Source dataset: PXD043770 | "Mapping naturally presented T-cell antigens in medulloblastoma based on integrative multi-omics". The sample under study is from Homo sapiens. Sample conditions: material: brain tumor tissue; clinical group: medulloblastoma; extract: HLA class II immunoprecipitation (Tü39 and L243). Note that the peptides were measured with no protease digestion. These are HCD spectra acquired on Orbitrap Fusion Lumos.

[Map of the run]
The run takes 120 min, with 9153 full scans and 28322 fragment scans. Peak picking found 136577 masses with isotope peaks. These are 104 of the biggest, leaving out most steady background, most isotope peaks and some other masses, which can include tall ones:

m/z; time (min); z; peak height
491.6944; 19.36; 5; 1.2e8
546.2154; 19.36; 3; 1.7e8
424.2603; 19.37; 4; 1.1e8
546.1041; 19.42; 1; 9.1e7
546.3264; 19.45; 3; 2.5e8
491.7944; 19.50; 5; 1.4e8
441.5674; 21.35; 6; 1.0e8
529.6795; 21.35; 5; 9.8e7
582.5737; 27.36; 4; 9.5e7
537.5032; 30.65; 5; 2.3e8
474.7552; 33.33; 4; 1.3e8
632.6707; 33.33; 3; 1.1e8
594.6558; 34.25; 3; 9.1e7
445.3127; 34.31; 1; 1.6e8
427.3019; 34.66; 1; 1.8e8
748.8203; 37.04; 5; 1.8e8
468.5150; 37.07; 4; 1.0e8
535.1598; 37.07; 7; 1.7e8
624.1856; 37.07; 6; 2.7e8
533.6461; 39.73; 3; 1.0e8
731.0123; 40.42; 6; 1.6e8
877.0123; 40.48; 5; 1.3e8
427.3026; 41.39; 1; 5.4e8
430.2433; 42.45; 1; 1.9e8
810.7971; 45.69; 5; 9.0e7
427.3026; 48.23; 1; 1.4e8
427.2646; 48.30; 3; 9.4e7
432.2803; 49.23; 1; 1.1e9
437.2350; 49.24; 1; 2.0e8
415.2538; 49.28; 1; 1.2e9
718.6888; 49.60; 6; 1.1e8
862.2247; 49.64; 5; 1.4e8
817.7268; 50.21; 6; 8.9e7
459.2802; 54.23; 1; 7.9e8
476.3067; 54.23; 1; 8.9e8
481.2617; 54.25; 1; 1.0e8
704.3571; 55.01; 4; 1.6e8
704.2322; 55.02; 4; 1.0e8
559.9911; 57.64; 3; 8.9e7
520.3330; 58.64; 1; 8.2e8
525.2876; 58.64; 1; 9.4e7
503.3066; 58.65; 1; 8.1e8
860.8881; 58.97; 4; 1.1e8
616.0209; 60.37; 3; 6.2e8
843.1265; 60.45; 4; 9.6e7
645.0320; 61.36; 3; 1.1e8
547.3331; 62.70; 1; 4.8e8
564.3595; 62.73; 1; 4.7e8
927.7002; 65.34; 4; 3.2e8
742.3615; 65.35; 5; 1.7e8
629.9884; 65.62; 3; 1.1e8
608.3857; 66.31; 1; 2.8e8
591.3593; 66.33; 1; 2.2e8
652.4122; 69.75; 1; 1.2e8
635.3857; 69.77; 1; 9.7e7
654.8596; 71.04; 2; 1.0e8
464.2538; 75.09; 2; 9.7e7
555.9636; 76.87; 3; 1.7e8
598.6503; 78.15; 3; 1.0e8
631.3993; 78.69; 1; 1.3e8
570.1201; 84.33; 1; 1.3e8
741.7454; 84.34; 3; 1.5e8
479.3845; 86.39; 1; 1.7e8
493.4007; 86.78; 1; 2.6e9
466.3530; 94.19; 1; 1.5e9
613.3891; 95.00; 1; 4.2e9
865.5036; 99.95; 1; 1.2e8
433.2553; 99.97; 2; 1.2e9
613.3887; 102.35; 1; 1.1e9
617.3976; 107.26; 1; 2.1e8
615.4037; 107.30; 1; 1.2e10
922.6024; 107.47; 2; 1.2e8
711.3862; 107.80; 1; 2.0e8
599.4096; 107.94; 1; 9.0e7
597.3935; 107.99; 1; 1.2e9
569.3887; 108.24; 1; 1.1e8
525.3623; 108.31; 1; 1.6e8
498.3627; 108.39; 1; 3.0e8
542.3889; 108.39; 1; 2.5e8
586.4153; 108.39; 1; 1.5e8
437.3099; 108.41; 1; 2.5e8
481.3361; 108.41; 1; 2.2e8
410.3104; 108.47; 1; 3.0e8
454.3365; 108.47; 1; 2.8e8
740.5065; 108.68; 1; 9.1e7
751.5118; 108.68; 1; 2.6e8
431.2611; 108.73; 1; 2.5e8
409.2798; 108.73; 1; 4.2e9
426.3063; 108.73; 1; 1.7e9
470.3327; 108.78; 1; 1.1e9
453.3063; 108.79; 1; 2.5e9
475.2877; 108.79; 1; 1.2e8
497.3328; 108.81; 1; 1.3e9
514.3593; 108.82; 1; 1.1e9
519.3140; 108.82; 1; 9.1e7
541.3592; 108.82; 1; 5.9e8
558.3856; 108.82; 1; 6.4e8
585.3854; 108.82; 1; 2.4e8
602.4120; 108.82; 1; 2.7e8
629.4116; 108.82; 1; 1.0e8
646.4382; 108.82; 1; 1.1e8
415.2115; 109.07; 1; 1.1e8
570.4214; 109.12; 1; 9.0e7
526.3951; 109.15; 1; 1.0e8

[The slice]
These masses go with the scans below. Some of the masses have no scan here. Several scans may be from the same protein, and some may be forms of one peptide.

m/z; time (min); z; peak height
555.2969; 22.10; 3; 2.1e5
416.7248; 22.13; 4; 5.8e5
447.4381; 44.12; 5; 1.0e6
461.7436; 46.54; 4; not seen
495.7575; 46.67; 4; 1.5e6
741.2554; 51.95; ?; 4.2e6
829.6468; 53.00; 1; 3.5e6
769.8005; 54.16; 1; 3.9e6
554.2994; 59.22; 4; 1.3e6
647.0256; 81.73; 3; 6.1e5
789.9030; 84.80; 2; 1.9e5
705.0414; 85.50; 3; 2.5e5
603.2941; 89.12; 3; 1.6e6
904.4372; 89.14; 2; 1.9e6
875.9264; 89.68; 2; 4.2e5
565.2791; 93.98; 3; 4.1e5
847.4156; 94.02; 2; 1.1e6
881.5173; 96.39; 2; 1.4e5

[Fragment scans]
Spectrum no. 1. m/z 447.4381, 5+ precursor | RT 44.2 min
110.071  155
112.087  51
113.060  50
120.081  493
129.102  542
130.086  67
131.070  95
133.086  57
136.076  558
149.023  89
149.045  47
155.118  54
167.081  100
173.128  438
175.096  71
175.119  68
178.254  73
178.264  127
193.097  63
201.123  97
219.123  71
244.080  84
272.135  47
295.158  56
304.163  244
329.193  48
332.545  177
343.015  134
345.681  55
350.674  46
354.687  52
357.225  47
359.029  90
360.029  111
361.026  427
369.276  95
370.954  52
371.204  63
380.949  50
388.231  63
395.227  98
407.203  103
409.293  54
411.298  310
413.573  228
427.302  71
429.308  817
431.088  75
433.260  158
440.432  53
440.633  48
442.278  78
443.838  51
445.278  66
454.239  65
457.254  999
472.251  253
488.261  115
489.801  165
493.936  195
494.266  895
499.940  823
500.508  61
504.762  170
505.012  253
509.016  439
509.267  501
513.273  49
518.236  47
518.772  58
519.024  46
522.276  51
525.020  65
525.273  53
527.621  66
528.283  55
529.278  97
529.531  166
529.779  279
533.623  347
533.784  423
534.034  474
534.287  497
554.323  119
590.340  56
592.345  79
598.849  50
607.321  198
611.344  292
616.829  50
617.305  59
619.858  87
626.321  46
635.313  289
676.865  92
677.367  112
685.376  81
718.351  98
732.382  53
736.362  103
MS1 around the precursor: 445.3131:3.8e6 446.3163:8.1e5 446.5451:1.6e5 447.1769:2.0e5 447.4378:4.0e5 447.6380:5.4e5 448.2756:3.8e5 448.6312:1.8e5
Identified fragments:
  175.119 y1 +R
  329.193 y3 +GP
  442.278 y4 +L
  332.545 y8+++
  619.858 y10++ +NE
  413.573 y10+++
  685.376 y11++ +M
  457.254 y11+++
  499.940 y12+++ +Q
  533.623 y13+++ +T
  626.321 y15+++ +DY
  201.123 b2 +TV
  357.225 b3 +R
  472.251 b4 +D
  635.313 b5 +Y
  736.362 b6 +T
  433.260 y7-NH3++
  489.801 y8-NH3++
  554.323 y9-NH3++
  611.344 y10-NH3++
  676.865 y11-NH3++
  454.239 b4-H2O
  617.305 b5-H2O
  718.351 b6-H2O
  173.128 a2
  607.321 a5
  443.838 parent-H2O^5
  371.204 internal VRD
  112.087 immonium R-NH3
  136.076 immonium Y
  677.367 y11-NH3++ iso1
Best hit: TVRDYTQMNELQRRLGPR
How sure: near certain

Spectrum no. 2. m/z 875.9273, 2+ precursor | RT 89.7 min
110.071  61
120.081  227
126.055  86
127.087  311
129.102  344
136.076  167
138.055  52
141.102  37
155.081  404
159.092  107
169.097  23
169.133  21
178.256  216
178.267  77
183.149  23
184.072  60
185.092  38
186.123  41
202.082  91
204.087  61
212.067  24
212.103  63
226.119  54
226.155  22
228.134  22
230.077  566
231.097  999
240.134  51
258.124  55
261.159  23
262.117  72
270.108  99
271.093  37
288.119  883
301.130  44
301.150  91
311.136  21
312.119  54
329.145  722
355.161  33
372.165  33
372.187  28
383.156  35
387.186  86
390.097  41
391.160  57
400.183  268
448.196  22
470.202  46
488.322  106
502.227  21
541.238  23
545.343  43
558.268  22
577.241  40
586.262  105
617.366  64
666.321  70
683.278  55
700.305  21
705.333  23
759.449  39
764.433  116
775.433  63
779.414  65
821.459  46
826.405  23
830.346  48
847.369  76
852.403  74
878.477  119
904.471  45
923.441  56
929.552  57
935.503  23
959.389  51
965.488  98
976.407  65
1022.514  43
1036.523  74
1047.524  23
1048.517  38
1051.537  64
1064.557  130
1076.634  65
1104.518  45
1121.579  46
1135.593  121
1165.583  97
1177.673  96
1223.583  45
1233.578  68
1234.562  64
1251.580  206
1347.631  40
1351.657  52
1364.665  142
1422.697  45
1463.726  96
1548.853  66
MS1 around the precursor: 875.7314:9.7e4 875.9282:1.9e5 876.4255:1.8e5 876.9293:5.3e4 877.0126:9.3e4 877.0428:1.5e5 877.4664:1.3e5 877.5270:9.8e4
Identified fragments:
  231.097 y2 +PD
  288.119 y3 +G
  387.186 y4 +V
  775.433 y7 +KFL
  904.471 y8 +E
  1051.537 y9 +F
  1165.583 y10 +N
  1351.657 y11 +W
  1422.697 y12 +A
  230.077 b2 +ND
  329.145 b3 +V
  400.183 b4 +A
  586.262 b5 +W
  700.305 b6 +N
  847.369 b7 +F
  976.407 b8 +E
  1104.518 b9 +K
  1251.580 b10 +F
  1364.665 b11 +L
  1463.726 b12 +V
  270.108 y3-H2O
  212.067 b2-H2O
  311.136 b3-H2O
  312.119 b3-NH3
  383.156 b4-NH3
  683.278 b6-NH3
  830.346 b7-NH3
  959.389 b8-NH3
  1233.578 b10-H2O
  1234.562 b10-NH3
  1347.631 b11-NH3
  202.082 a2
  301.150 a3
  372.187 a4
  558.268 a5
  1223.583 a10
  127.087 internal GP-CO
  155.081 internal GP
  258.124 internal AW
  261.159 internal FL
  262.117 internal NF
  301.130 internal WN
  372.165 internal AWN
  391.160 internal NFE
  448.196 internal WNF
  488.322 internal KFLV
  577.241 internal WNFE
  120.081 immonium F
  159.092 immonium W
Best hit: NDVAWNFEKFLVGPD
How sure: near certain

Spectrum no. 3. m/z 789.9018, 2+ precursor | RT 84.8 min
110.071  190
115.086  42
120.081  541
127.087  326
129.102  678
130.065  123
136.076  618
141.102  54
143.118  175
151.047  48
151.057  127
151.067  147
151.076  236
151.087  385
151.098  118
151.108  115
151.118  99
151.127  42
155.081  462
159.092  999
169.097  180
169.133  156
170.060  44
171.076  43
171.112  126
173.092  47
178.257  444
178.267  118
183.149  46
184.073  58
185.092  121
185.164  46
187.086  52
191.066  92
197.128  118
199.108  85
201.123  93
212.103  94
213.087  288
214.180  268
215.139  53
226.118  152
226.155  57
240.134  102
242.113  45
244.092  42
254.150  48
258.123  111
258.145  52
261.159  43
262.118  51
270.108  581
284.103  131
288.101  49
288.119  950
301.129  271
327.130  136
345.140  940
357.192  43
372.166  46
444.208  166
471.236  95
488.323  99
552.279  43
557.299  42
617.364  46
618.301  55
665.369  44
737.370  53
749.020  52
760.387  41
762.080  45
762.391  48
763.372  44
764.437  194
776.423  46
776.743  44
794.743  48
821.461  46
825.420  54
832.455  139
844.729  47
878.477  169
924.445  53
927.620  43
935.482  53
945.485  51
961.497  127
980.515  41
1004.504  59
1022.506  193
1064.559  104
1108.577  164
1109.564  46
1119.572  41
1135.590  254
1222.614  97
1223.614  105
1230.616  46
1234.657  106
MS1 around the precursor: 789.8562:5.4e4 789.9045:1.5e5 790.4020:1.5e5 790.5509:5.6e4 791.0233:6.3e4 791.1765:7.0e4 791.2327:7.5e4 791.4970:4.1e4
Identified fragments:
  191.066 y2 +DG
  288.119 y3 +P
  345.140 y4 +G
  444.208 y5 +V
  832.455 y8 +KFL
  961.497 y9 +E
  1222.614 y11 +NF
  171.112 b2 +VA
  357.192 b3 +W
  471.236 b4 +N
  618.301 b5 +F
  1022.506 b8 +EKF
  1135.590 b9 +L
  1234.657 b10 +V
  270.108 y3-H2O
  327.130 y4-H2O
  1004.504 b8-H2O
  143.118 a2
  127.087 internal GP-CO
  155.081 internal GP
  185.092 internal PD-CO
  213.087 internal PD
  240.134 internal EK-H2O
  254.150 internal VGP
  258.123 internal AW
  258.145 internal EK
  261.159 internal FL
  262.118 internal NF
  301.129 internal WN
  372.166 internal AWN
  488.323 internal KFLV
  552.279 internal FEKF
  120.081 immonium F
  159.092 immonium W
  1223.614 y11 iso1
Best hit: VAWNFEKFLVGPDG
How sure: near certain

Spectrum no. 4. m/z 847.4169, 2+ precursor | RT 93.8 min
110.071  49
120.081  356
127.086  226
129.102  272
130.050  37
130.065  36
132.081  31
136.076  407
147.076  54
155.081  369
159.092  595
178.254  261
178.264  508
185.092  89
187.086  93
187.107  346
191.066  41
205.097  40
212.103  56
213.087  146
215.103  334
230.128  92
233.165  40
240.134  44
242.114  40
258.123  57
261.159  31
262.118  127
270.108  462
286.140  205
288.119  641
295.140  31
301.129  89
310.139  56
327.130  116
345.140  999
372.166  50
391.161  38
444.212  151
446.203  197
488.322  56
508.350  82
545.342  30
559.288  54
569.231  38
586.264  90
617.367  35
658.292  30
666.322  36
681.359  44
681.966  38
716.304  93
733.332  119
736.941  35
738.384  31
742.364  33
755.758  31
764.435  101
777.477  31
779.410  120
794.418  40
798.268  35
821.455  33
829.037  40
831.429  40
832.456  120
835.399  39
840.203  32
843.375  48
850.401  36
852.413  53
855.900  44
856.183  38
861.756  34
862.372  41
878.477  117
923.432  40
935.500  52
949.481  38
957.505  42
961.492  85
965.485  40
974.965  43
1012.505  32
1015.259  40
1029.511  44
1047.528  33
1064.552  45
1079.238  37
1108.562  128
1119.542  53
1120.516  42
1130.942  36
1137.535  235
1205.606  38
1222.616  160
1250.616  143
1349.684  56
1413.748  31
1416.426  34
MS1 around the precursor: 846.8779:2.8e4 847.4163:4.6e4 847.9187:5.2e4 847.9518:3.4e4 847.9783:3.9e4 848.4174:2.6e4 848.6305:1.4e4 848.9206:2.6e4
Relative to scan 3, the neutral mass is about 115.03 Da heavier. The peaks in common include that scan's y2, y3, y4, y5, y8, y9 and y11. Moved by the same mass: scan 3's b2 to 286.140 (b3 here), b4 to 586.264 (b5 here), b5 to 733.332 (b6 here), b8 to 1137.535 (b9 here), b9 to 1250.616 (b10 here).
Identified fragments:
  191.066 y2 +DG
  288.119 y3 +P
  345.140 y4 +G
  444.212 y5 +V
  832.456 y8 +KFL
  961.492 y9 +E
  1108.562 y10 +F
  1222.616 y11 +N
  215.103 b2 +DV
  286.140 b3 +A
  586.264 b5 +WN
  733.332 b6 +F
  862.372 b7 +E
  1137.535 b9 +KF
  1250.616 b10 +L
  1349.684 b11 +V
  270.108 y3-H2O
  327.130 y4-H2O
  569.231 b5-NH3
  716.304 b6-NH3
  1120.516 b9-NH3
  187.107 a2
  127.086 internal GP-CO
  155.081 internal GP
  185.092 internal PD-CO
  213.087 internal PD
  230.128 internal AW-CO
  233.165 internal FL-CO
  258.123 internal AW
  261.159 internal FL
  262.118 internal NF
  301.129 internal WN
  372.166 internal AWN
  391.161 internal NFE
  488.322 internal KFLV
  120.081 immonium F
  159.092 immonium W
Best hit: DVAWNFEKFLVGPDG
How sure: near certain

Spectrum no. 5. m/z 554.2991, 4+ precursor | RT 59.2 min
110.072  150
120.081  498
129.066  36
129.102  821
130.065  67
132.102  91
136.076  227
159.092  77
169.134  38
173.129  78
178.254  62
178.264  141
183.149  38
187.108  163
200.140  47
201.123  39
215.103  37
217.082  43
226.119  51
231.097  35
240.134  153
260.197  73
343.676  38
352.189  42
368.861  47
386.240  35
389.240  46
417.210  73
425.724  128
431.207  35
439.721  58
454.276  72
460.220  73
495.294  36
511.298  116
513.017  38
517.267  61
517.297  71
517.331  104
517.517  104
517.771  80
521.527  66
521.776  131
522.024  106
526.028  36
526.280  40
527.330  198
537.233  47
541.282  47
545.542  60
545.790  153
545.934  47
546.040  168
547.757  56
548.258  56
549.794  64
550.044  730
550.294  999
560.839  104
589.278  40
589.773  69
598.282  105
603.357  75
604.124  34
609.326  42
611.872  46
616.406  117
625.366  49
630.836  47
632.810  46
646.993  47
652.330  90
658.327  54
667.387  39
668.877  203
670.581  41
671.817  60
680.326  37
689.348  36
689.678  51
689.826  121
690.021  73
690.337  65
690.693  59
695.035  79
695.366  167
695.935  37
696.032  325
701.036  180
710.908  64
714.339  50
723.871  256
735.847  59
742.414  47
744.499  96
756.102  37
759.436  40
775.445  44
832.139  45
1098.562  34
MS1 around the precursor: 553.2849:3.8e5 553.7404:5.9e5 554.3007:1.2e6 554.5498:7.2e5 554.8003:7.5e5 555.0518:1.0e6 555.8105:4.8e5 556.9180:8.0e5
Identified fragments:
  132.102 y1 +L
  260.197 y2 +K
  389.240 y3 +E
  517.331 y4 +K
  616.406 y5 +V
  744.499 y6 +K
  560.839 y9++ +TFQ
  625.366 y10++ +E
  668.877 y11++ +S
  742.414 y12++ +F
  696.032 y16+++
  439.721 b6++
  547.757 b8++ +SE
  598.282 b9++ +T
  671.817 b10++ +F
  735.847 b11++ +Q
  652.330 b15+++
  695.035 b16+++ +K
  714.339 b5-NH3
  431.207 b6-NH3++
  589.278 b9-H2O++
  589.773 b9-NH3++
  549.794 parent-H2O++++
  550.044 parent-NH3++++
  386.240 internal KEK
  120.081 immonium F
  159.092 immonium W
  548.258 b8++ iso1
  550.294 parent-NH3++++ iso1
  695.366 b16+++ iso1
Best hit: KMREWFSETFQKVKEKL
How sure: near certain

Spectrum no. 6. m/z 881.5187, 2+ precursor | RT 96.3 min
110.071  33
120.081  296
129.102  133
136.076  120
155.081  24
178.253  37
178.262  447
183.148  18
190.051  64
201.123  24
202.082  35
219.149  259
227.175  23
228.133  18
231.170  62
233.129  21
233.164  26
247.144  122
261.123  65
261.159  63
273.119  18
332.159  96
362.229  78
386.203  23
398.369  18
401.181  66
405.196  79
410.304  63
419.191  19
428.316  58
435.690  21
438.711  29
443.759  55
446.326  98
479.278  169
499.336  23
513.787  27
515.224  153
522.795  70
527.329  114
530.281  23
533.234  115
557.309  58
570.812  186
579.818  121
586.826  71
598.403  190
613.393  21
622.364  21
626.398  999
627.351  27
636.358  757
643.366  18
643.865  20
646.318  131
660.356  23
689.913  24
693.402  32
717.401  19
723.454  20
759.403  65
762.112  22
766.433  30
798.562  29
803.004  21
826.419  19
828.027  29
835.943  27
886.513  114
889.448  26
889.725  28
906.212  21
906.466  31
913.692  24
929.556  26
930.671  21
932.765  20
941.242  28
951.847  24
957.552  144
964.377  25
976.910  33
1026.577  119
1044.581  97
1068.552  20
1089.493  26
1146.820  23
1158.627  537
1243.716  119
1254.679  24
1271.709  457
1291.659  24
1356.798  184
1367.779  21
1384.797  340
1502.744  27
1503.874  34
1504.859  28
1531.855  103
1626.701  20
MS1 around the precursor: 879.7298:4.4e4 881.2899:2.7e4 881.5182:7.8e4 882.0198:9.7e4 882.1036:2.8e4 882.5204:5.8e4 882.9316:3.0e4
Identified fragments:
  231.170 y2 +VL
  527.329 b5
  626.398 b6 +V
  723.454 b7 +P
  886.513 b8 +Y
  443.759 b8++
  957.552 b9 +A
  479.278 b9++
  1044.581 b10 +S
  522.795 b10++
  1158.627 b11 +N
  579.818 b11++
  1271.709 b12 +L
  636.358 b12++
  1384.797 b13 +I
  1531.855 b14 +F
  766.433 b14++
  1026.577 b10-H2O
  513.787 b10-H2O++
  570.812 b11-H2O++
  1254.679 b12-NH3
  627.351 b12-H2O++
  1367.779 b13-NH3
  499.336 a5
  598.403 a6
  929.556 a9
  1243.716 a12
  1356.798 a13
  1503.874 a14
  202.082 internal SN
  219.149 internal FV-CO
  227.175 internal LI
  228.133 internal NL
  233.129 internal PY-CO
  233.164 internal IF-CO
  247.144 internal FV
  261.123 internal PY
  261.159 internal IF
  273.119 internal ASN
  332.159 internal PYA
  386.203 internal ASNL
  419.191 internal PYAS
  533.234 internal PYASN
  646.318 internal PYASNL
  120.081 immonium F
  136.076 immonium Y
Best hit: RSGLIVPYASNLIFVL
How sure: near certain

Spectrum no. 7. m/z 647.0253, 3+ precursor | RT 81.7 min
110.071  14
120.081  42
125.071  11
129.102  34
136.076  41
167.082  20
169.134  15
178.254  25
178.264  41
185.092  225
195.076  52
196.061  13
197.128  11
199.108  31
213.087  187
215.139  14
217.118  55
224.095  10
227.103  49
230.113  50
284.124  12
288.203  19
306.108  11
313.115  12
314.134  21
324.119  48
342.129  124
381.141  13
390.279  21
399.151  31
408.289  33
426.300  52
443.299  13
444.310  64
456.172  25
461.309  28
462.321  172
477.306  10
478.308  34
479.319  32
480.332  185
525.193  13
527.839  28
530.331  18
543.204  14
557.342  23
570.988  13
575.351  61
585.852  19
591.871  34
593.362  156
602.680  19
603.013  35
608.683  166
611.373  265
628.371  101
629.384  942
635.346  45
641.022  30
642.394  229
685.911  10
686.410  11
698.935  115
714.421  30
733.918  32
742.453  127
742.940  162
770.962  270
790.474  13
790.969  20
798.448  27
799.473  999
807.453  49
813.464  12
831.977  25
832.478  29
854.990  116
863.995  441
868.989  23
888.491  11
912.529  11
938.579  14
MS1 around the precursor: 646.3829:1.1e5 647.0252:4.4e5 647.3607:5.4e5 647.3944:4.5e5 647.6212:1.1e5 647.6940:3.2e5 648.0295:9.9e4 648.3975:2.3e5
Identified fragments:
  288.203 y2 +RI
  530.331 y4 +IE
  478.308 y8++
  527.839 y9++ +V
  591.871 y10++ +Q
  642.394 y11++ +T
  698.935 y12++ +I
  742.453 y13++ +S
  770.962 y14++ +G
  799.473 y15++ +G
  863.995 y16++ +E
  912.529 y17++ +P
  608.683 y17+++
  213.087 b2 +DP
  342.129 b3 +E
  399.151 b4 +G
  456.172 b5 +G
  543.204 b6 +S
  938.579 y8-NH3
  790.474 y15-H2O++
  854.990 y16-H2O++
  195.076 b2-H2O
  324.119 b3-H2O
  381.141 b4-H2O
  525.193 b6-H2O
  185.092 a2
  314.134 a3
  641.022 parent-H2O+++
  197.128 internal IT-H2O
  199.108 internal PE-CO
  215.139 internal IT
  227.103 internal PE
  230.113 internal TQ
  284.124 internal PEG
  790.969 y15-H2O++ iso1
Best hit: DPEGGSITQVARVVIERI
How sure: near certain

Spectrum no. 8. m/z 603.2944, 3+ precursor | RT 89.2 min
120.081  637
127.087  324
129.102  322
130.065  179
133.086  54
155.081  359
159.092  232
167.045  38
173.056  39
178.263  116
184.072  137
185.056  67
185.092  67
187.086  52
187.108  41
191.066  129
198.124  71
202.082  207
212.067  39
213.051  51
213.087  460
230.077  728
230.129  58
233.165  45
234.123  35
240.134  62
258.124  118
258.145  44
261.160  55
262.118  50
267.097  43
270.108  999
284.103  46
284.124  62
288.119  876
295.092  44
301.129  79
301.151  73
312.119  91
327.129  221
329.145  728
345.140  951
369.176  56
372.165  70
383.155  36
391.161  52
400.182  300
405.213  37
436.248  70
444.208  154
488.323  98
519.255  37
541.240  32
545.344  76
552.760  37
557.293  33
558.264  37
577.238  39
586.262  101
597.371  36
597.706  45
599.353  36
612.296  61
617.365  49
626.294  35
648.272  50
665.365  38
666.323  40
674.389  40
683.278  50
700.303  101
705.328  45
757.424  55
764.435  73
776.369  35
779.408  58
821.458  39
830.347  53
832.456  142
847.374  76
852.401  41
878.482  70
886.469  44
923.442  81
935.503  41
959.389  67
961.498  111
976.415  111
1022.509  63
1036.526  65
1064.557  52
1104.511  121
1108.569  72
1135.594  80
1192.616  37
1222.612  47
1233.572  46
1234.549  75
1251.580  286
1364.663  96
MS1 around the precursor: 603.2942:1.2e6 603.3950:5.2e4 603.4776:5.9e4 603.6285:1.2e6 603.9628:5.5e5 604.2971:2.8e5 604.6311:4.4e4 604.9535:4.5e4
Relative to scan 2, this peptide measures about 57.02 Da heavier. Recurring here: that scan's b4, b5, b6, b7, b8, b9, b10 and b11. Shifted by that mass: that scan's y2 to 288.119 (y3 here), y3 to 345.140 (y4 here), y4 to 444.208 (y5 here), y7 to 832.456 (y8 here), y8 to 961.498 (y9 here).
Identified fragments:
  191.066 y2 +DG
  288.119 y3 +P
  345.140 y4 +G
  444.208 y5 +V
  557.293 y6 +L
  832.456 y8 +KF
  961.498 y9 +E
  1108.569 y10 +F
  1222.612 y11 +N
  230.077 b2 +ND
  329.145 b3 +V
  400.182 b4 +A
  586.262 b5 +W
  700.303 b6 +N
  847.374 b7 +F
  976.415 b8 +E
  1104.511 b9 +K
  552.760 b9++
  1251.580 b10 +F
  626.294 b10++
  1364.663 b11 +L
  173.056 y2-H2O
  270.108 y3-H2O
  327.129 y4-H2O
  212.067 b2-H2O
  213.051 b2-NH3
  312.119 b3-NH3
  383.155 b4-NH3
  683.278 b6-NH3
  830.347 b7-NH3
  959.389 b8-NH3
  1233.572 b10-H2O
  1234.549 b10-NH3
  202.082 a2
  301.151 a3
  558.264 a5
  127.087 internal GP-CO
  155.081 internal GP
  185.092 internal PD-CO
  213.087 internal PD
  230.129 internal AW-CO
  233.165 internal FL-CO
  234.123 internal NF-CO
  240.134 internal EK-H2O
  258.124 internal AW
  258.145 internal EK
  261.160 internal FL
  262.118 internal NF
  301.129 internal WN
  369.176 internal VGPD
  372.165 internal AWN
  391.161 internal NFE
  405.213 internal FEK
  488.323 internal KFLV
  519.255 internal NFEK
  577.238 internal WNFE
  120.081 immonium F
  159.092 immonium W
Best hit: NDVAWNFEKFLVGPDG
How sure: near certain

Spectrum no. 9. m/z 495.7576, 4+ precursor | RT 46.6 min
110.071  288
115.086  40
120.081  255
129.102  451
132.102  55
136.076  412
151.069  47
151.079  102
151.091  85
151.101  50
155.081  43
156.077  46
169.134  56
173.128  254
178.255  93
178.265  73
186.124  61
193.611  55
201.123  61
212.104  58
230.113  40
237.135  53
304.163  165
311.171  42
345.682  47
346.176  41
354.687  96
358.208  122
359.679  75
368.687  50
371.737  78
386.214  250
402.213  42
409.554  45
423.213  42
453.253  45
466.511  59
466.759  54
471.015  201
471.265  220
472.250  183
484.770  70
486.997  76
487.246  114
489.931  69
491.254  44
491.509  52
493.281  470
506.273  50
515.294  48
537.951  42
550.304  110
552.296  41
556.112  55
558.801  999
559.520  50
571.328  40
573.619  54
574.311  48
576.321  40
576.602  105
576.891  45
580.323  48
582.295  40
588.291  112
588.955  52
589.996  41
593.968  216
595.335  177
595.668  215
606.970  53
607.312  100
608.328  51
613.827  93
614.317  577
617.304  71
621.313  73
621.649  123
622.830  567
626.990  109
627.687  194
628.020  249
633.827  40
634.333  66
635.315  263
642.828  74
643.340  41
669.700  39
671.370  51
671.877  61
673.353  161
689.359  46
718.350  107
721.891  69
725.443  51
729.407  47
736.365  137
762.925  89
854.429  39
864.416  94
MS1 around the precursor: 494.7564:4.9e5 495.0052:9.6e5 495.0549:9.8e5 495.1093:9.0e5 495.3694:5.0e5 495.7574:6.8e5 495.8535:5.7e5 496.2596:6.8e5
Compared with scan 1, the neutral mass is about 253.15 Da lighter. Recurring here: scan 1's b2, b4, b5 and b6. Shifted by that mass, divided by the ion's charge: that scan's y10++ to 493.281 (y8++ here), y11++ to 558.801 (y9++ here).
Identified fragments:
  371.737 y6++
  493.281 y8++ +NE
  558.801 y9++ +M
  622.830 y10++ +Q
  673.353 y11++ +T
  593.968 y14+++ +RDY
  626.990 y15+++ +V
  201.123 b2 +TV
  472.250 b4 +RD
  635.315 b5 +Y
  736.365 b6 +T
  368.687 b6++
  864.416 b7 +Q
  725.443 y6-NH3
  484.770 y8-NH3++
  613.827 y10-H2O++
  614.317 y10-NH3++
  617.304 b5-H2O
  718.350 b6-H2O
  359.679 b6-H2O++
  173.128 a2
  491.254 parent-H2O++++
  212.104 internal TQ-H2O
  230.113 internal TQ
  136.076 immonium Y
  491.509 parent-H2O++++ iso1
Best hit: TVRDYTQMNELQRRLG
How sure: near certain

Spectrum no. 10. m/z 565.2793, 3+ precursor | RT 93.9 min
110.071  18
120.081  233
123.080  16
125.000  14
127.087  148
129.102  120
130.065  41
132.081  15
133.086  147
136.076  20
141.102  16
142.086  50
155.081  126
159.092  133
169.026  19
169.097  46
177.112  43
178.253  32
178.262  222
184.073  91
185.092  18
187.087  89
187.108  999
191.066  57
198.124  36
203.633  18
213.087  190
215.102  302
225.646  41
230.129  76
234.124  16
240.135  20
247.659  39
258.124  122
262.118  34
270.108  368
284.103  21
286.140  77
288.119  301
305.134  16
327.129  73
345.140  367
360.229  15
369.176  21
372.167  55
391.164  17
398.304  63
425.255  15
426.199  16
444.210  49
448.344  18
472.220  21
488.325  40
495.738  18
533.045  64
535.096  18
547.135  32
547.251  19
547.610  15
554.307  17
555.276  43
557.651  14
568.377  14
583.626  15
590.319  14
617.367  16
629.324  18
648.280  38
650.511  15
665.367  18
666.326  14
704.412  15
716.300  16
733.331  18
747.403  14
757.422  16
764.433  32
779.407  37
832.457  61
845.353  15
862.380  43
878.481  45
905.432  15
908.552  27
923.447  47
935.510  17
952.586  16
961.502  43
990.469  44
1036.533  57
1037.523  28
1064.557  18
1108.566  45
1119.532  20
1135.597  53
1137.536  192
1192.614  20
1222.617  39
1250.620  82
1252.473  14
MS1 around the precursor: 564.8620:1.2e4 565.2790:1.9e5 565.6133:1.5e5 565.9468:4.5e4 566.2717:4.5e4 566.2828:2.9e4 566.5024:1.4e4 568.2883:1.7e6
Same neutral mass as scan 4, at another charge and at about the same time. The peaks in common include that scan's y2, y3, y4, y5, y8, y9, y10 and y11.
Identified fragments:
  191.066 y2 +DG
  288.119 y3 +P
  345.140 y4 +G
  444.210 y5 +V
  832.457 y8 +KFL
  961.502 y9 +E
  1108.566 y10 +F
  1222.617 y11 +N
  215.102 b2 +DV
  286.140 b3 +A
  472.220 b4 +W
  733.331 b6 +NF
  862.380 b7 +E
  990.469 b8 +K
  495.738 b8++
  1137.536 b9 +F
  1250.620 b10 +L
  270.108 y3-H2O
  327.129 y4-H2O
  426.199 y5-H2O
  716.300 b6-NH3
  845.353 b7-NH3
  1119.532 b9-H2O
  187.108 a2
  127.087 internal GP-CO
  155.081 internal GP
  185.092 internal PD-CO
  213.087 internal PD
  230.129 internal AW-CO
  234.124 internal NF-CO
  258.124 internal AW
  262.118 internal NF
  360.229 internal FLV
  369.176 internal VGPD
  372.167 internal AWN
  391.164 internal NFE
  488.325 internal KFLV
  120.081 immonium F
  159.092 immonium W
Best hit: DVAWNFEKFLVGPDG
How sure: near certain

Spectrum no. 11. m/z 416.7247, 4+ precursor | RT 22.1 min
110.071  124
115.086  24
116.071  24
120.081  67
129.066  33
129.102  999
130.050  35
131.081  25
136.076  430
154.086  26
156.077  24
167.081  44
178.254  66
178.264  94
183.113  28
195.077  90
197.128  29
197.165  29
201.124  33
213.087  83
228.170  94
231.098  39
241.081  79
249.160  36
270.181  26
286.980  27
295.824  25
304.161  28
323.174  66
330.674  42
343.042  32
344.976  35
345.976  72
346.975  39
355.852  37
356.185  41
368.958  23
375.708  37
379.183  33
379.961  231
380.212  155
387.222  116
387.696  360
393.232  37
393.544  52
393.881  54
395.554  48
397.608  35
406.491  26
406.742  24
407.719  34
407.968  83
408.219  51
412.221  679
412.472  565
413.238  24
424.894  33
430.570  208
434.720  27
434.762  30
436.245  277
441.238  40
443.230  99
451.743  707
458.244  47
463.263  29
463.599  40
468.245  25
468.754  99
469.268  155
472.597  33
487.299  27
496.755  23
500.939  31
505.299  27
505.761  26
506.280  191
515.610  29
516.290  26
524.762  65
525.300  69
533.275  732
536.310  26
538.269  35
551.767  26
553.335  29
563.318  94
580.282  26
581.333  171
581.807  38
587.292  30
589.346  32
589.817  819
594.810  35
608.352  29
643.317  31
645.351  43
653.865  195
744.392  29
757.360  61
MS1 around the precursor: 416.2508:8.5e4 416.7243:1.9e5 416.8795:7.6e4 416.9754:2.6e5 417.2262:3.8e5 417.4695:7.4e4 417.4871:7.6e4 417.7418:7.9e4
Identified fragments:
  304.161 y2 +RE
  330.674 y5++ +ARE
  387.696 y6++ +N
  451.743 y7++ +K
  533.275 y8++ +Y
  355.852 y8+++
  589.817 y9++ +L
  393.544 y9+++
  653.865 y10++ +K
  436.245 y10+++
  469.268 y11+++ +V
  506.280 b12+++
  130.050 y1-H2O
  643.317 y5-NH3
  757.360 y6-NH3
  379.183 y6-NH3++
  443.230 y7-NH3++
  524.762 y8-NH3++
  645.351 y10-NH3++
  241.081 b2-H2O
  468.245 b4-H2O
  581.333 b5-H2O
  744.392 b6-H2O
  231.098 a2
  412.221 parent-H2O++++
  412.472 parent-NH3++++
  228.170 internal VK
  136.076 immonium Y
  356.185 y8+++ iso1
  393.881 y9+++ iso1
Best hit: EEVKLYKNARERE
How sure: near certain

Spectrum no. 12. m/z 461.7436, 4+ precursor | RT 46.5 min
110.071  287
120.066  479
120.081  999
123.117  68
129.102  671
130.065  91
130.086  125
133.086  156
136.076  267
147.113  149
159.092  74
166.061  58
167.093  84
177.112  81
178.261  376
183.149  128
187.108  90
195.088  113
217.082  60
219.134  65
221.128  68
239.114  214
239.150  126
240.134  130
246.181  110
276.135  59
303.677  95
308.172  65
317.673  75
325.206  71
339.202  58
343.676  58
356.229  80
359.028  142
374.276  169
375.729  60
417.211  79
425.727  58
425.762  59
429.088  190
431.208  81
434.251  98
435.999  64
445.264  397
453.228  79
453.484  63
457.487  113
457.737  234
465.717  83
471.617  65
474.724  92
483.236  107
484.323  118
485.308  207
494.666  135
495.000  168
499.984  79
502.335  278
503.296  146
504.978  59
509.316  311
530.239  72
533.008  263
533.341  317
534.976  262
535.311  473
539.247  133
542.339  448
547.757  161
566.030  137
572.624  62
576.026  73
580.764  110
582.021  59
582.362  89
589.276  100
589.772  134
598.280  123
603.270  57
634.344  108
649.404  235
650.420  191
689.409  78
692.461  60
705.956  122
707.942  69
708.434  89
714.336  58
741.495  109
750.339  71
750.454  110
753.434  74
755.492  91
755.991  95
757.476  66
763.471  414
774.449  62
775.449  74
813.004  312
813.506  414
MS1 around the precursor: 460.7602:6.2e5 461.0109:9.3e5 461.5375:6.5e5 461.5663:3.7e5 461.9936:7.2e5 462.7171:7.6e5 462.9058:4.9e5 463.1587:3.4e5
Relative to scan 5, this peptide measures about 370.22 Da lighter. The peaks in common include that scan's b8++ and b9++. Shifted by that mass, divided by the ion's charge: scan 5's y4 to 147.113 (y1 here), y5 to 246.181 (y2 here), y6 to 374.276 (y3 here), y9++ to 375.729 (y6++ here), y16+++ to 572.624 (y13+++ here).
Identified fragments:
  147.113 y1 +K
  246.181 y2 +V
  374.276 y3 +K
  502.335 y4 +Q
  649.404 y5 +F
  325.206 y5++
  750.454 y6 +T
  375.729 y6++
  572.624 y13+++
  483.236 b7++
  547.757 b8++ +E
  598.280 b9++ +T
  129.102 y1-H2O
  130.086 y1-NH3
  484.323 y4-H2O
  485.308 y4-NH3
  714.336 b5-NH3
  431.208 b6-NH3++
  474.724 b7-NH3++
  539.247 b8-NH3++
  589.276 b9-H2O++
  589.772 b9-NH3++
  457.487 parent-NH3++++
  356.229 internal QKV
  503.296 internal FQKV
  603.270 internal MREW
  120.081 immonium F
  159.092 immonium W
  457.737 parent-NH3++++ iso1
Best hit: KMREWFSETFQKVK
How sure: near certain

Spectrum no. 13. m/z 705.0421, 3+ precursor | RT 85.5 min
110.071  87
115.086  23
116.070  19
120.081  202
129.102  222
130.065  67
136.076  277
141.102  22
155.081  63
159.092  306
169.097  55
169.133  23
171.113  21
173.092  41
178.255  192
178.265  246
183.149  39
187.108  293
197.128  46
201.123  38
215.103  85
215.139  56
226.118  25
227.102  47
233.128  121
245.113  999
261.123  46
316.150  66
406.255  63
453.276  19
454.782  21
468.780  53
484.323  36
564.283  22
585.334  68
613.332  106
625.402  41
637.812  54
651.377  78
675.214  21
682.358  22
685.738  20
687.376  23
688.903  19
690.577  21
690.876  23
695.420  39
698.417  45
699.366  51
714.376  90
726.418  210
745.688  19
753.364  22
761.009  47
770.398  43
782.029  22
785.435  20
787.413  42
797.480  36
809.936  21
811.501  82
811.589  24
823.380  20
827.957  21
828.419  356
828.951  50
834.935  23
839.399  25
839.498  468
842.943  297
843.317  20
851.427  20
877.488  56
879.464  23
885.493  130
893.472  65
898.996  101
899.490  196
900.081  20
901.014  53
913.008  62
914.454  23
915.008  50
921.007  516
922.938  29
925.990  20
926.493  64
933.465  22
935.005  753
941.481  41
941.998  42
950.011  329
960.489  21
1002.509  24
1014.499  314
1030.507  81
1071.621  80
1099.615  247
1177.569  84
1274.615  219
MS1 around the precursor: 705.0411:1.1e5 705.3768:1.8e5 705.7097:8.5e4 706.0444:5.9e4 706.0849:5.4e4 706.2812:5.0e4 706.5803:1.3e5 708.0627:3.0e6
Identified fragments:
  245.113 y2 +PE
  316.150 y3 +A
  585.334 y5 +RI
  714.376 y6 +E
  828.419 y7 +N
  1014.499 y8 +W
  1177.569 y9 +Y
  1274.615 y10 +P
  637.812 y10++
  828.951 y13++ +RLL
  893.472 y14++ +E
  950.011 y15++ +L
  215.103 b2 +DV
  613.332 b5 +LER
  726.418 b6 +L
  839.498 b7 +L
  468.780 b8++ +P
  1099.615 b9 +Y
  842.943 b13++
  899.490 b14++ +I
  935.005 b15++ +A
  227.102 y2-H2O
  925.990 b15-H2O++
  926.493 b15-NH3++
  187.108 a2
  698.417 a6
  811.501 a7
  1071.621 a9
  699.366 parent-NH3+++
  141.102 internal AP-CO
  169.097 internal AP
  233.128 internal PY-CO
  261.123 internal PY
  136.076 immonium Y
  159.092 immonium W
Best hit: DVLERLLPYWNERIAPE
How sure: near certain

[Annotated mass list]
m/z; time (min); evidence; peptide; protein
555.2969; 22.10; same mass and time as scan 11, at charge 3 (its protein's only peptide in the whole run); EEVKLYKNARERE; VPS28 (rests on one peptide)
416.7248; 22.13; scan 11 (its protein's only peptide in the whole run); EEVKLYKNARERE; VPS28 (rests on one peptide)
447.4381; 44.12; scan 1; TVRDYTQMNELQRRLGPR; GPX1
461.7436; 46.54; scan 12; KMREWFSETFQKVK; APOC1
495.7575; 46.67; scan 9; TVRDYTQMNELQRRLG; GPX1
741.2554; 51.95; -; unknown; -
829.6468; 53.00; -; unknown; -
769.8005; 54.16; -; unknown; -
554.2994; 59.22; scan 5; KMREWFSETFQKVKEKL; APOC1
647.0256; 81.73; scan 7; DPEGGSITQVARVVIERI; SPON1
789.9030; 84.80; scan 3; VAWNFEKFLVGPDG; GPX1
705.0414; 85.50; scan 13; DVLERLLPYWNERIAPE; BPGM
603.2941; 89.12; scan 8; NDVAWNFEKFLVGPDG; GPX1
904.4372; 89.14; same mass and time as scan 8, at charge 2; NDVAWNFEKFLVGPDG; GPX1
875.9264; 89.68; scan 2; NDVAWNFEKFLVGPD; GPX1
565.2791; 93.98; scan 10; DVAWNFEKFLVGPDG; GPX1
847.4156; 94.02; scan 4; DVAWNFEKFLVGPDG; GPX1
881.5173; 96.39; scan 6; RSGLIVPYASNLIFVL; MINPP1

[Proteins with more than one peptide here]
- Scans 1, 2, 3, 4, 8, 9 and 10: 6 peptides of Glutathione peroxidase 1 (GPX1, P07203). These scans cover residues 52-69 and 158-173 of its 203 residues.
- Scans 5 and 12: 2 peptides of Apolipoprotein C-I (APOC1, P02654). These scans cover residues 63-79 of its 83 residues.